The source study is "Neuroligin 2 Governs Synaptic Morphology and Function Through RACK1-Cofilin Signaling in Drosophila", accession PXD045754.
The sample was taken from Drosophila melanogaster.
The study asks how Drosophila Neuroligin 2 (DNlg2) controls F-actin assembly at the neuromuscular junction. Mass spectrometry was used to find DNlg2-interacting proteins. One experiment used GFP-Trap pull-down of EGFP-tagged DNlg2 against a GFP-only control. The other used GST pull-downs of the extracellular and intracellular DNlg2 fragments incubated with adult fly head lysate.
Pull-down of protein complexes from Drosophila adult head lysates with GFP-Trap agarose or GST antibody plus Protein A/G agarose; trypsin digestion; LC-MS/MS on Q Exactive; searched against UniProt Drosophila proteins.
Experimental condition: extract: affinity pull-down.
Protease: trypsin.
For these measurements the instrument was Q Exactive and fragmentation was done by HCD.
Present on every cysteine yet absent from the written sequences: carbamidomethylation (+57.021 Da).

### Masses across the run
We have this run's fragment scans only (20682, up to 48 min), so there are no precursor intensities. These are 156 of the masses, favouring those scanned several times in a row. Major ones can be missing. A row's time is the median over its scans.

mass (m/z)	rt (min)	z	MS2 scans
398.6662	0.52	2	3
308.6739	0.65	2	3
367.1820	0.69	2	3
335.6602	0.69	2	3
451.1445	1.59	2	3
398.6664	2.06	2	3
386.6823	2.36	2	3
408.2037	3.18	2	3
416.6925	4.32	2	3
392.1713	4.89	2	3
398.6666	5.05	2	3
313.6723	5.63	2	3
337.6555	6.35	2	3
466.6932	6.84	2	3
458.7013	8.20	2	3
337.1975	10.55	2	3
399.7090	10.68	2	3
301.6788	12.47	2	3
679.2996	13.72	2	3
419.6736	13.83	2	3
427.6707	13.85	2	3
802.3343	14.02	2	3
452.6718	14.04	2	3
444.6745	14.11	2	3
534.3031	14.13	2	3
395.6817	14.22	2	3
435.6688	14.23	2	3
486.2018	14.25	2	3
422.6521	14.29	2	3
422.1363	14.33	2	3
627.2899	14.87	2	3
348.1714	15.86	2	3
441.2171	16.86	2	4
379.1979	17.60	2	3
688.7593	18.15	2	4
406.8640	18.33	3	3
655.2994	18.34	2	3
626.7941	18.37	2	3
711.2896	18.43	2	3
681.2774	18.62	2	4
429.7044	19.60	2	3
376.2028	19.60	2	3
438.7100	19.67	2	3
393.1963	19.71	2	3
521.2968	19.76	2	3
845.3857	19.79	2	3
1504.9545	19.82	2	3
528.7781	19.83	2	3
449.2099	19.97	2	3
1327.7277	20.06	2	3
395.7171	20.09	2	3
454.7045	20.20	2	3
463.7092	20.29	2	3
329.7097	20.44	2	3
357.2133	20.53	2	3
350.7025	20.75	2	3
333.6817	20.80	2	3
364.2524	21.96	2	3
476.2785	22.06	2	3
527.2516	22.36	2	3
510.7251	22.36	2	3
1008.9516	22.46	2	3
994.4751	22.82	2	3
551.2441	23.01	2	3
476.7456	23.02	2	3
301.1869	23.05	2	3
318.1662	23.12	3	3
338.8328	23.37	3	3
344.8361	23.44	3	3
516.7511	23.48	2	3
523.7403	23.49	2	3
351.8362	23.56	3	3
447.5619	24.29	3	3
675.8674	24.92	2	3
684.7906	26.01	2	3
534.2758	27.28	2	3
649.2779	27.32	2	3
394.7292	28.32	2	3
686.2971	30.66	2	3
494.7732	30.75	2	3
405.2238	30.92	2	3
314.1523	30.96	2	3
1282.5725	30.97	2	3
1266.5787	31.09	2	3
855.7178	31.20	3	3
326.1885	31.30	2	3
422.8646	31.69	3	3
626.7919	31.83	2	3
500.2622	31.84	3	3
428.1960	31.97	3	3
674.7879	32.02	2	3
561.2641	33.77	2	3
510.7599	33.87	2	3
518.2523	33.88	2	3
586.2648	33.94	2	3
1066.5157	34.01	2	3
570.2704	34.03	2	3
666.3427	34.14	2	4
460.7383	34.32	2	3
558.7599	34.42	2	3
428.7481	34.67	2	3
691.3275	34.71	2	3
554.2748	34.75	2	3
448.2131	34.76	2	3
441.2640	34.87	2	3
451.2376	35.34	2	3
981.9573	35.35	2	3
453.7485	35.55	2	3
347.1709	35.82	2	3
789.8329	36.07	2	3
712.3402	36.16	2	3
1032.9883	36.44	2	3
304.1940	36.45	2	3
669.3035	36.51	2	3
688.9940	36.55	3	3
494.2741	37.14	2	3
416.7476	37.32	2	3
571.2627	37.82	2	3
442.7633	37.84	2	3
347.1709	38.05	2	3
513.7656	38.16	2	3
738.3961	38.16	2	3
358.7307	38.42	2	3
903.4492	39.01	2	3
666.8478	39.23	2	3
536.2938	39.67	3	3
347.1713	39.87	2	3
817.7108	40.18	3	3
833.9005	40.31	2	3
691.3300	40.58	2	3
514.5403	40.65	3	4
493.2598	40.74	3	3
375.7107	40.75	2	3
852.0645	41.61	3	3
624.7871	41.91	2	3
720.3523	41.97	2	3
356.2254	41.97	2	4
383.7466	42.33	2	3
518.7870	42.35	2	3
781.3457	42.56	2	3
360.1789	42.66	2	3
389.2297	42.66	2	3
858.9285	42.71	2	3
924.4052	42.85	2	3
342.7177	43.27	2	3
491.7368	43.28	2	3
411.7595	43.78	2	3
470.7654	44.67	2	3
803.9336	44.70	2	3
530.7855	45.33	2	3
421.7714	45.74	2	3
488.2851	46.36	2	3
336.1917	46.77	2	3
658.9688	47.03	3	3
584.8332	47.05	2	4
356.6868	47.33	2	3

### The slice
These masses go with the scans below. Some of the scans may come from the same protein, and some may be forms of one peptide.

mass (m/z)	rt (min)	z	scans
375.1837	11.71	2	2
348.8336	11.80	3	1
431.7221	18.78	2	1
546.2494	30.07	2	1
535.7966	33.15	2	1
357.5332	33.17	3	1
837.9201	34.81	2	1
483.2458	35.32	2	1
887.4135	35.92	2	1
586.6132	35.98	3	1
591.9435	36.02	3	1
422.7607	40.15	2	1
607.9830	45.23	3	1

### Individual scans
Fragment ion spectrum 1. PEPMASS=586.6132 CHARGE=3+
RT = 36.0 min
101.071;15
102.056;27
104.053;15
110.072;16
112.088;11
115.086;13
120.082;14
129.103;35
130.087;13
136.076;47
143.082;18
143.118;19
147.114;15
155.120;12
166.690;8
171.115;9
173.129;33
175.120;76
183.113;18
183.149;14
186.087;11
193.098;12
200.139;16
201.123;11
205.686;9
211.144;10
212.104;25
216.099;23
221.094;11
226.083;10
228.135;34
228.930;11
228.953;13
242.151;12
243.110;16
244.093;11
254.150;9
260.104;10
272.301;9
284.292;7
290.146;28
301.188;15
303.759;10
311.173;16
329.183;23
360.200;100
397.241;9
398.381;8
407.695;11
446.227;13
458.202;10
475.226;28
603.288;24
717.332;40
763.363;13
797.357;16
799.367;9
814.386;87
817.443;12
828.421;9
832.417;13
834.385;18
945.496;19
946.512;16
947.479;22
Peak assignments: 101.071 imm. Q, 102.056 imm. E, 104.053 imm. M, 112.088 imm. R-NH3, 143.118 GL-CO internal, 171.115 GL internal, 173.129 a2, 175.120 y1, 183.113 b2-H2O, 186.087 AN internal, 201.123 b2, 212.104 PN internal, 216.099 SAG internal, 226.083 NE-H2O internal, 242.151 AGL internal, 243.110 NQ internal, 244.093 NE internal, 254.150 b3-H2O, 301.188 a4, 311.173 b4-H2O, 329.183 b4, 360.200 y3, 407.695 y7^2, 458.202 y4-NH3, 475.226 y4, 603.288 y5, 717.332 y6, 797.357 y7-NH3, 814.386 y7
Best hit: LSAGLMGANEPNQDGQR
Match probability: 0.99
From: 3-hydroxyacyl-CoA dehydrogenase type-2 (scu, O18404)

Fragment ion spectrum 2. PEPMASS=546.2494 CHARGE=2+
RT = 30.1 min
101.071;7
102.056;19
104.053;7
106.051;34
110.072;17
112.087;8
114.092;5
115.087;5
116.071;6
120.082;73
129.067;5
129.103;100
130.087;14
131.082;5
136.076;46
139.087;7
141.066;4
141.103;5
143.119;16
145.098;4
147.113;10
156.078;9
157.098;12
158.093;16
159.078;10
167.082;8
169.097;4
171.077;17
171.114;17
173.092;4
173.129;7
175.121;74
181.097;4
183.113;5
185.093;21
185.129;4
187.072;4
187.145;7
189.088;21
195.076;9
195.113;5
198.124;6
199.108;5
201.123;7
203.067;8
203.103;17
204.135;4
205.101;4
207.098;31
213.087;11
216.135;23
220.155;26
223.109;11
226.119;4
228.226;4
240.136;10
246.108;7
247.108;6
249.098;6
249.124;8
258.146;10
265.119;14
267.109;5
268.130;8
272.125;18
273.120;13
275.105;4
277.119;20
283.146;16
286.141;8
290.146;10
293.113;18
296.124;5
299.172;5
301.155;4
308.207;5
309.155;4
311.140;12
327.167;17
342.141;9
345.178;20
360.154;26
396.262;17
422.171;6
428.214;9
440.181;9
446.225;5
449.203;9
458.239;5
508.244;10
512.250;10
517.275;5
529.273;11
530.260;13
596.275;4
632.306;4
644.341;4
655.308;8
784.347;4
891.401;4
Peak assignments: 102.056 imm. E, 106.051 y1, 120.082 imm. F, 136.076 imm. Y, 189.088 y2-H2O, 198.124 b2-H2O, 199.108 b2-NH3, 207.098 y2, 216.135 b2, 246.108 b4-NH3^2, 327.167 b3-H2O, 345.178 b3, 422.171 EYF-H2O internal, 440.181 EYF internal, 508.244 b4, 655.308 b5, 784.347 b6
Best hit: SKEYFETTS
Match probability: 0.90
From: Peroxiredoxin 2 (Prx2, Q9V3P0)

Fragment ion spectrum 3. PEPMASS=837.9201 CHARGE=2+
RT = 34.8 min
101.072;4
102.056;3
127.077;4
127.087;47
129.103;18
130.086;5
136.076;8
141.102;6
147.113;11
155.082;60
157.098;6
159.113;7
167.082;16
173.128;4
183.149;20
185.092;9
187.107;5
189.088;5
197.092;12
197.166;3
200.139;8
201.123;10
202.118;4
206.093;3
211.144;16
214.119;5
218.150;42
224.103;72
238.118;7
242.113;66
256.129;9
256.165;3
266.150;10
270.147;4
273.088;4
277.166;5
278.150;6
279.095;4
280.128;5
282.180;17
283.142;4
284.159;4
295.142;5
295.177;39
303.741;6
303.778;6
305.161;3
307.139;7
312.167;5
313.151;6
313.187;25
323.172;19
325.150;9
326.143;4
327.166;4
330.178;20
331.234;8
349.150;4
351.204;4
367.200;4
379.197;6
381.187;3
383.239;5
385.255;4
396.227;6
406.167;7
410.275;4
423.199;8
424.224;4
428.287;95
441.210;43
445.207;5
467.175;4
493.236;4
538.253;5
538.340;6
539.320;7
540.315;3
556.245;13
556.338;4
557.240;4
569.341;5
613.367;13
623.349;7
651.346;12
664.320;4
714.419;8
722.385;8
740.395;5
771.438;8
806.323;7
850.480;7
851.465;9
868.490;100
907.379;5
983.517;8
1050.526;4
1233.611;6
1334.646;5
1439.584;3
Peak assignments: 101.072 imm. Q, 127.087 a2, 129.103 y1-H2O, 130.086 y1-NH3, 136.076 imm. Y, 147.113 y1, 155.082 b2, 157.098 PS-CO internal, 159.113 SV-CO internal, 167.082 PS-H2O internal, 183.149 PI-CO internal, 185.092 PS internal, 187.107 SV internal, 189.088 TS internal, 200.139 y2-H2O, 201.123 y2-NH3, 211.144 PI internal, 214.119 a3, 218.150 y2, 224.103 b3-H2O, 238.118 PGT-H2O internal, 242.113 b3, 256.129 PGT internal, 266.150 PSV-H2O internal, 279.095 YD internal, 282.180 PIA internal, 283.142 GQP internal, 284.159 PSV internal, 313.151 PGTG internal, 323.172 b4-H2O, 331.234 y3, 396.227 GQPI internal, 410.275 y4-H2O, 428.287 y4, 441.210 PGTGQ internal, 467.175 TSYD internal, 539.320 y5-NH3, 613.367 y6, 714.419 y7, 771.438 y8, 850.480 y9-H2O, 851.465 y9-NH3, 868.490 y9, 983.517 y10, 1233.611 y12
Best hit: GPSVTSYDPGTGQPIAK
Match probability: 0.99
From: aldehyde dehydrogenase (NAD(+)) (Aldh7A1, Q8SXQ1)

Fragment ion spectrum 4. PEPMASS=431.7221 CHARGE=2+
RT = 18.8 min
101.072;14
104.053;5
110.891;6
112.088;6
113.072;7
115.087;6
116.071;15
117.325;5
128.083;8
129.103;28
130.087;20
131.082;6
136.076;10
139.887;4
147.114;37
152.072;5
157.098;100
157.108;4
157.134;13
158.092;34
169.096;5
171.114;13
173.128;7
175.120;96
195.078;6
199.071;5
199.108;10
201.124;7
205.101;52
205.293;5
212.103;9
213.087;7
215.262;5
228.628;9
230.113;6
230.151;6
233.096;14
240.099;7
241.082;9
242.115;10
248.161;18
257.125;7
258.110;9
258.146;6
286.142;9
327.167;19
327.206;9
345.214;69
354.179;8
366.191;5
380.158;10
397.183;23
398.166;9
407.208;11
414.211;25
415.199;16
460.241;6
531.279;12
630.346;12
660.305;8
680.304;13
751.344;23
Peak assignments: 104.053 imm. M, 129.103 y1-H2O, 130.087 y1-NH3, 147.114 y1, 205.101 a2, 230.151 y2-H2O, 233.096 b2, 248.161 y2, 286.142 VAD internal, 327.206 y3-H2O, 345.214 y3, 460.241 y4, 531.279 y5, 630.346 y6
Best hit: TMVADPTK
Match probability: 0.99
From: Peroxiredoxin 2 (Prx2, Q9V3P0)

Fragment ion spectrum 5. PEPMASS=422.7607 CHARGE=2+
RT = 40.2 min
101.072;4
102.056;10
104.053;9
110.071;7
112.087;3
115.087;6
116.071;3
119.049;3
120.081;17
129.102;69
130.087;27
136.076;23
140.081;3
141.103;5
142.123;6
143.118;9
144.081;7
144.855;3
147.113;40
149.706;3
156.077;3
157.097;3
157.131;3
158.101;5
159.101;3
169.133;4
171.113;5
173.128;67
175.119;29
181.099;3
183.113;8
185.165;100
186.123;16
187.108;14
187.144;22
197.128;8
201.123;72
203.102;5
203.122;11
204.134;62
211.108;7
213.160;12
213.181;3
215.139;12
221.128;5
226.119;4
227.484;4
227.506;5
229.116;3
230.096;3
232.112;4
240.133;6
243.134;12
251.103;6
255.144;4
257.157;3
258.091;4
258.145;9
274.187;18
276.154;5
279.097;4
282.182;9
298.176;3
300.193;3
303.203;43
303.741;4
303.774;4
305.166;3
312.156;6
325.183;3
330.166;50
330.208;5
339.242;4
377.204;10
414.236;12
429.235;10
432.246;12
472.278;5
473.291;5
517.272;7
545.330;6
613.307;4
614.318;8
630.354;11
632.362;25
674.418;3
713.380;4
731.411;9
Peak assignments: 102.056 imm. E, 129.102 y1-H2O, 130.087 y1-NH3, 147.113 y1, 185.165 a2, 186.123 y2-H2O, 187.108 y2-NH3, 204.134 y2, 213.160 b2, 282.182 b3-H2O, 300.193 b3, 303.203 y3, 312.156 SLE-H2O internal, 330.166 SLE internal, 414.236 y4-H2O, 429.235 VSLE internal, 432.246 y4, 545.330 y5, 632.362 y6
Best hit: LVSLEVGK
Match probability: 0.99
From: aldehyde dehydrogenase (NAD(+)) (Aldh7A1, Q8SXQ1)

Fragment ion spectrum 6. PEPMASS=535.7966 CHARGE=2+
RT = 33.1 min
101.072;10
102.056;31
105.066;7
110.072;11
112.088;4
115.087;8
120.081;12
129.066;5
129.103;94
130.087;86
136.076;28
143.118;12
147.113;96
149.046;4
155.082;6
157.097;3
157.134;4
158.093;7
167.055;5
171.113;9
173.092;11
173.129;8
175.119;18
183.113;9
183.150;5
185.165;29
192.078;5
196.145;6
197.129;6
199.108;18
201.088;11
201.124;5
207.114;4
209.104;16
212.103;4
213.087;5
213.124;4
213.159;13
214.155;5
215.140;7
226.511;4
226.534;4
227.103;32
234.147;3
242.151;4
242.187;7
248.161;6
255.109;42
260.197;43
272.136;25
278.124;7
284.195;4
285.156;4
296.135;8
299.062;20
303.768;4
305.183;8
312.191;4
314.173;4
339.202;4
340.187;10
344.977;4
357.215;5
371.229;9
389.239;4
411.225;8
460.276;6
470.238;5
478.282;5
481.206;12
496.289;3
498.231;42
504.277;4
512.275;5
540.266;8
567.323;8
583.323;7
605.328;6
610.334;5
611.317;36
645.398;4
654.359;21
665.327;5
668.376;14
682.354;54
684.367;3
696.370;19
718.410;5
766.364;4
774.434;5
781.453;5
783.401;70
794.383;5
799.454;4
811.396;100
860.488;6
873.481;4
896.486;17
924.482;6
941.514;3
Peak assignments: 102.056 imm. E, 112.088 imm. R-NH3, 129.103 y1-H2O, 130.087 y1-NH3, 147.113 y1, 173.092 AE-CO internal, 199.108 PE-CO internal, 201.088 AE internal, 227.103 PE internal, 242.187 y2-H2O, 255.109 b2-NH3, 260.197 y2, 272.136 b2, 314.173 EIA internal, 340.187 PEI internal, 371.229 y3-H2O, 389.239 y3, 411.225 PEIA internal, 460.276 y4, 470.238 a4, 478.282 y8^2, 481.206 b4-NH3, 496.289 RPEI internal, 498.231 b4, 540.266 PEIAE internal, 583.323 a5, 611.317 b5, 654.359 a6, 665.327 b6-NH3, 682.354 b6, 781.453 y7-H2O, 783.401 a7, 799.454 y7, 811.396 b7, 896.486 a8, 924.482 b8
Best hit: DRPEIAELK
Match probability: 0.99
From: Enoyl-[acyl-carrier-protein] reductase, mitochondrial (Mecr, Q9V6U9)

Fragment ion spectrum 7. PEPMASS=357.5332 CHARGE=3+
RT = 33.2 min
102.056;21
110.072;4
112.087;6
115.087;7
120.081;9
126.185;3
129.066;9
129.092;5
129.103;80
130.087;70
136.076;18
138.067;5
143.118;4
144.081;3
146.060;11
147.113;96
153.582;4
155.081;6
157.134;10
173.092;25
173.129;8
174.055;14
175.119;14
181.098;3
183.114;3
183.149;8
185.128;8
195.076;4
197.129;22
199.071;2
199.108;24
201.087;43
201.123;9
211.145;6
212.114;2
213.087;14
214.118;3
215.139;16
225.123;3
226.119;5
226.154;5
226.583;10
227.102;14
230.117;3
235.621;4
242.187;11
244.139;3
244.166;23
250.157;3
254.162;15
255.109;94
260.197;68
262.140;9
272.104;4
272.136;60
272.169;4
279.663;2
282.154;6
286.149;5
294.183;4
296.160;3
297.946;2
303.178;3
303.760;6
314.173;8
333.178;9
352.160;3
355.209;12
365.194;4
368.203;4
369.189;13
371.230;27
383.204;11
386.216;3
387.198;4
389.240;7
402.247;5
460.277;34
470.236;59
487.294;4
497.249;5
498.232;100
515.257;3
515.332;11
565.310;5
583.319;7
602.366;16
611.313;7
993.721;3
The same neutral mass as scan 6, in a different charge state and at about the same time. Recurring here: that scan's b2, b4, b5, y1, y2, y3 and y4.
Peak assignments: 102.056 imm. E, 112.087 imm. R-NH3, 129.103 y1-H2O, 130.087 y1-NH3, 147.113 y1, 157.134 IA-CO internal, 173.092 AE-CO internal, 185.128 IA internal, 199.108 PE-CO internal, 201.087 AE internal, 227.102 PE internal, 242.187 y2-H2O, 244.139 a2, 254.162 RP internal, 255.109 b2-NH3, 260.197 y2, 272.136 b2, 296.160 EIA-H2O internal, 314.173 EIA internal, 352.160 b3-NH3, 365.194 RPE-H2O internal, 369.189 b3, 371.230 y3-H2O, 383.204 RPE internal, 389.240 y3, 460.277 y4, 470.236 a4, 498.232 b4, 583.319 a5, 611.313 b5
Best hit: DRPEIAELK
Match probability: 0.99
From: Enoyl-[acyl-carrier-protein] reductase, mitochondrial (Mecr, Q9V6U9)

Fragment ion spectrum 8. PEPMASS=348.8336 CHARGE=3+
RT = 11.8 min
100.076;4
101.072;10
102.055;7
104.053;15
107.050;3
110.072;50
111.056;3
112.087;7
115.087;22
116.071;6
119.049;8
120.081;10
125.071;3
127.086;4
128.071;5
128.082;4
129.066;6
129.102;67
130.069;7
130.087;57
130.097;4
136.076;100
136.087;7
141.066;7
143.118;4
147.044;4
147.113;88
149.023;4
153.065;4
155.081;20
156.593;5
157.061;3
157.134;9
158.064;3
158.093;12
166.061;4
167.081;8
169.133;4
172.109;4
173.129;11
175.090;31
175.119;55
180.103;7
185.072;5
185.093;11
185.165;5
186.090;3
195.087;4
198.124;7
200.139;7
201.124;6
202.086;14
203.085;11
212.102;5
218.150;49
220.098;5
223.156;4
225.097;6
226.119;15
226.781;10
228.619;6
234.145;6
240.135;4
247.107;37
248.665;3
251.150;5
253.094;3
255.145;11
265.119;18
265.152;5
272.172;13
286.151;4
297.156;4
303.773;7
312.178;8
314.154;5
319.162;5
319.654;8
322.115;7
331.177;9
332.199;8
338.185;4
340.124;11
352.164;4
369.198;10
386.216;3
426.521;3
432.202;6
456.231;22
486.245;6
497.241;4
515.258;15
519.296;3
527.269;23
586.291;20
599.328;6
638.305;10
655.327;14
Peak assignments: 101.072 imm. Q, 102.055 a1, 110.072 imm. H, 112.087 imm. R-NH3, 136.076 imm. Y, 156.593 y2^2, 158.093 y1-NH3, 175.119 y1, 228.619 y4^2, 265.119 a2, 297.156 PQA internal, 312.178 y2, 319.162 y6-H2O^2, 319.654 y6-NH3^2, 369.198 y3, 456.231 y4, 527.269 y5, 638.305 y6-NH3, 655.327 y6
Best hit: EYPQASGHR
Match probability: 0.99
From: Carbonic anhydrase (CAH1, Q9V396)

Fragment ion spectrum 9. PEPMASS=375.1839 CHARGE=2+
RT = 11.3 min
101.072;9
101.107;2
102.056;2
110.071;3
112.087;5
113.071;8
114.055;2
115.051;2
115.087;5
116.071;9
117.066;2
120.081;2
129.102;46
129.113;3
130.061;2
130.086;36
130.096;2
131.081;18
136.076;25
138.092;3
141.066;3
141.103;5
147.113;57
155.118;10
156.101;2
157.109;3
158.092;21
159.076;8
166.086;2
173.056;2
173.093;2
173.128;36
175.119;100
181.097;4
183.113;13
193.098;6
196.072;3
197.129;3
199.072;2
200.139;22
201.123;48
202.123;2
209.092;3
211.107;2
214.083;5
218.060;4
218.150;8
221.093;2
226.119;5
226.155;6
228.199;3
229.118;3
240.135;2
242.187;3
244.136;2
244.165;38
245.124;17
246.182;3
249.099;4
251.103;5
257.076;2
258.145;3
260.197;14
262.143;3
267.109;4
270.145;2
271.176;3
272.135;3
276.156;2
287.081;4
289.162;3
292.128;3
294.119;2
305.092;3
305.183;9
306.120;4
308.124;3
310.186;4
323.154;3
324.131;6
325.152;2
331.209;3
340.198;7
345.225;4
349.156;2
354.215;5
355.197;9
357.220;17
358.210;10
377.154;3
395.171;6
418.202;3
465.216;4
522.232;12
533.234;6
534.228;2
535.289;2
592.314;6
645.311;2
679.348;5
Peak assignments: 101.107 imm. K, 129.102 y1-H2O, 130.086 y1-NH3, 147.113 y1, 200.139 a2, 201.123 y2-NH3, 211.107 b2-NH3, 218.150 y2, 287.081 GCS-H2O internal, 305.092 GCS internal, 305.183 y3, 465.216 y4, 522.232 y5
Best hit: NLGCSAK
Match probability: 0.98
From: Dolichyl-diphosphooligosaccharide--protein glycosyltransferase subunit 2 (OstDelta, Q7K110)
Likely interfering peptide: EHGAPVDENR, 3+, precursor 375.18. Ions: 175.119 y1, 267.109 b2, 289.162 y2, 324.131 b3, 395.171 b4, 418.202 y3, 533.234 y4

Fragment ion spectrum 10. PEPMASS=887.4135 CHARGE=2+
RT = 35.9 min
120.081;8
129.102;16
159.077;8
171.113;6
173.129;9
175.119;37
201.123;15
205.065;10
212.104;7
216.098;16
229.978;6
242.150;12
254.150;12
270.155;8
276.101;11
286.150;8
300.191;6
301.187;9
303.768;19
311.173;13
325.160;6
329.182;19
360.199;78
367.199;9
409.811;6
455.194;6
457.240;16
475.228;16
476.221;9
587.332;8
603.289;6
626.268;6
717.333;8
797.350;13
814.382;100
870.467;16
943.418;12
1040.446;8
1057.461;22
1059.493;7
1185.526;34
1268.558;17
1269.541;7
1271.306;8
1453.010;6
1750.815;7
Relative to scan 1, the neutral mass is about 15.99 Da heavier. Recurring here: that scan's b2, b4, y1, y3, y4, y5, y6 and y7.
Peak assignments: 159.077 SA internal, 171.113 GL internal, 173.129 a2, 175.119 y1, 201.123 b2, 205.065 M[Oxidation]G internal, 212.104 PN internal, 216.098 SAG internal, 242.150 AGL internal, 254.150 b3-H2O, 276.101 M[Oxidation]GA internal, 286.150 y2-NH3, 301.187 a4, 311.173 b4-H2O, 329.182 b4, 360.199 y3, 475.228 y4, 603.289 y5, 717.333 y6, 797.350 y7-NH3, 814.382 y7, 943.418 y8, 1040.446 y9-NH3, 1057.461 y9, 1185.526 y11, 1268.558 y12-CH4SO
Best hit: LSAGLM[Oxidation]GANEPNQDGQR
Match probability: 0.99
From: 3-hydroxyacyl-CoA dehydrogenase type-2 (scu, O18404)

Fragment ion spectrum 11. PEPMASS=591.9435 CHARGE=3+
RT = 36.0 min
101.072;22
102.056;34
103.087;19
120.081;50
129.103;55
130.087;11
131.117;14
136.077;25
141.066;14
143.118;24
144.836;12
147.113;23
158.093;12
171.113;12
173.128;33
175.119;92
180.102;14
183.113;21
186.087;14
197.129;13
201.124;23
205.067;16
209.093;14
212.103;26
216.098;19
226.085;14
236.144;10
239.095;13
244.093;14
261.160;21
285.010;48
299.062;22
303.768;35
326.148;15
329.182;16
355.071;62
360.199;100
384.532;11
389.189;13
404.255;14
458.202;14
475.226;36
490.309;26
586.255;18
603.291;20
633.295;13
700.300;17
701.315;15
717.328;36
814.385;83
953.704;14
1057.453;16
Same neutral mass as scan 10, at another charge and at about the same time. Shared peaks include that scan's b4, y1, y3, y4, y5, y6, y7 and y9.
Peak assignments: 101.072 imm. Q, 102.056 imm. E, 143.118 GL-CO internal, 158.093 y1-NH3, 171.113 GL internal, 173.128 a2, 175.119 y1, 183.113 b2-H2O, 186.087 AN internal, 201.124 b2, 212.103 PN internal, 216.098 SAG internal, 244.093 NE internal, 329.182 b4, 360.199 y3, 458.202 y4-NH3, 475.226 y4, 586.255 y5-NH3, 603.291 y5, 700.300 y6-NH3, 717.328 y6, 814.385 y7, 1057.453 y9
Best hit: LSAGLM[Oxidation]GANEPNQDGQR
Match probability: 0.99
From: 3-hydroxyacyl-CoA dehydrogenase type-2 (scu, O18404)

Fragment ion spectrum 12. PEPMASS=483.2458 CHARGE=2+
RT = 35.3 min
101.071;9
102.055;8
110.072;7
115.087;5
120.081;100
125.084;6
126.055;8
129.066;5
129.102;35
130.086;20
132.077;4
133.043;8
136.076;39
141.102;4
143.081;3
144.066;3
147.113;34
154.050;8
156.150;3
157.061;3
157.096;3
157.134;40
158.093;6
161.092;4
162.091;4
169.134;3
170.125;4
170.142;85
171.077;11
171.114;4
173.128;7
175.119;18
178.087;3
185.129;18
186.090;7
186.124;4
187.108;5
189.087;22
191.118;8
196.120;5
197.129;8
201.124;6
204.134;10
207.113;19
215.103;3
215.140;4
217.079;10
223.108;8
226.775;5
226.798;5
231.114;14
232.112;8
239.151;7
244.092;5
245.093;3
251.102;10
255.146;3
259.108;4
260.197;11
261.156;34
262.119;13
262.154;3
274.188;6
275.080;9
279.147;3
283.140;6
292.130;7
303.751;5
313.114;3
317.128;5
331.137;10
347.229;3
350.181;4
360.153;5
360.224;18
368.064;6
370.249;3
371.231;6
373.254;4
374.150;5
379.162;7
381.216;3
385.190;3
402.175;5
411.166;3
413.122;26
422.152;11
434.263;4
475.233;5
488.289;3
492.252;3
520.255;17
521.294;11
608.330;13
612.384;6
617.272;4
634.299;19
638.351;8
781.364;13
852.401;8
Peak assignments: 120.081 imm. F, 129.102 y1-H2O, 130.086 y1-NH3, 133.043 imm. C(cam), 147.113 y1, 157.134 a2, 185.129 b2, 186.124 y2-H2O, 187.108 y2-NH3, 204.134 y2, 261.156 y3, 317.128 CVG internal, 360.224 y4, 374.150 NCV internal, 422.152 FNC internal, 520.255 y5, 617.272 y6-NH3, 634.299 y6, 781.364 y7, 852.401 y8
Best hit: LAFNCVGGK
Match probability: 0.99
From: Enoyl-[acyl-carrier-protein] reductase, mitochondrial (Mecr, Q9V6U9)

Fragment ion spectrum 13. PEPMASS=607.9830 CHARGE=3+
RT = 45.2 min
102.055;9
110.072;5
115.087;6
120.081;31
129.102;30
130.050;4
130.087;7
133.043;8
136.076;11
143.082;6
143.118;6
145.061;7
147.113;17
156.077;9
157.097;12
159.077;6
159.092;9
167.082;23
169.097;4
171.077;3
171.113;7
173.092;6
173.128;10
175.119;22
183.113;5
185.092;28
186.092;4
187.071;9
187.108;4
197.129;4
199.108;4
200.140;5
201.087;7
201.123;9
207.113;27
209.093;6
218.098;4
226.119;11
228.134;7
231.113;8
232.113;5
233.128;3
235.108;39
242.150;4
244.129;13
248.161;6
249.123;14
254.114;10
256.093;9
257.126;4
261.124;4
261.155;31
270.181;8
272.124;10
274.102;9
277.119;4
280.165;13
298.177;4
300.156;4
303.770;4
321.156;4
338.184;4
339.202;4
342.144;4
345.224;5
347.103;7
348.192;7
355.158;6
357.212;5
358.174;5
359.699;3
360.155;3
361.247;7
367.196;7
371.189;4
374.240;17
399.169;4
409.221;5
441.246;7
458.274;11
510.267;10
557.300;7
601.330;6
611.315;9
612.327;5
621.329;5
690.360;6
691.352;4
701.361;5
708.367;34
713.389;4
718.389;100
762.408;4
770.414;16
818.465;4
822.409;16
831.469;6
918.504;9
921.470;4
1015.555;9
Peak assignments: 102.055 imm. E, 129.102 a2, 136.076 imm. Y, 157.097 b2, 175.119 y1, 270.181 b3, 321.156 y2-NH3, 338.184 y2, 409.221 y3, 510.267 y4, 611.315 y5, 690.360 y6-H2O, 708.367 y6, 713.389 b8, 822.409 y7, 921.470 y8
Best hit: VGLAEAATSTVNPTTAYR
Match probability: 0.99
From: Enoyl-[acyl-carrier-protein] reductase, mitochondrial (Mecr, Q9V6U9)
Likely interfering peptide: ISPSIPYPVSR, 2+, precursor 608.34. Ions: 201.123 b2, 298.177 b3, 458.274 y4, 718.389 y6, 831.469 y7, 918.504 y8, 1015.555 y9

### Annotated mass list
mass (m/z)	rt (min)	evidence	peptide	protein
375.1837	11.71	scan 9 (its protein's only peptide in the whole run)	NLGCSAK	OstDelta (rests on one peptide)
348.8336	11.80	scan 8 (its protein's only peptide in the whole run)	EYPQASGHR	CAH1 (rests on one peptide)
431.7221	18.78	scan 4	TMVADPTK	Prx2
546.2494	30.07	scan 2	SKEYFETTS	Prx2
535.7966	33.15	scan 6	DRPEIAELK	Mecr
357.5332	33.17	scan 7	DRPEIAELK	Mecr
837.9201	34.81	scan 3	GPSVTSYDPGTGQPIAK	Aldh7A1
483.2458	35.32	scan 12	LAFNCVGGK	Mecr
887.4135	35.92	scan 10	LSAGLM[Oxidation]GANEPNQDGQR	scu
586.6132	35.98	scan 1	LSAGLMGANEPNQDGQR	scu
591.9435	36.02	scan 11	LSAGLM[Oxidation]GANEPNQDGQR	scu
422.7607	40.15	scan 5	LVSLEVGK	Aldh7A1
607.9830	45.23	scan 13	VGLAEAATSTVNPTTAYR	Mecr

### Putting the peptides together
- Scans 2 and 4: 2 peptides of Peroxiredoxin 2 (Prx2, Q9V3P0). These scans cover residues 178-194 of its 194 residues.
- Scans 3 and 5: 2 peptides of aldehyde dehydrogenase (NAD(+)) (Aldh7A1, Q8SXQ1). These scans cover residues 61-77 and 129-136 of its 540 residues.
- Scans 6, 7, 12 and 13: 3 peptides of Enoyl-[acyl-carrier-protein] reductase, mitochondrial (Mecr, Q9V6U9). These scans cover residues 136-153, 197-205 and 238-246 of its 357 residues.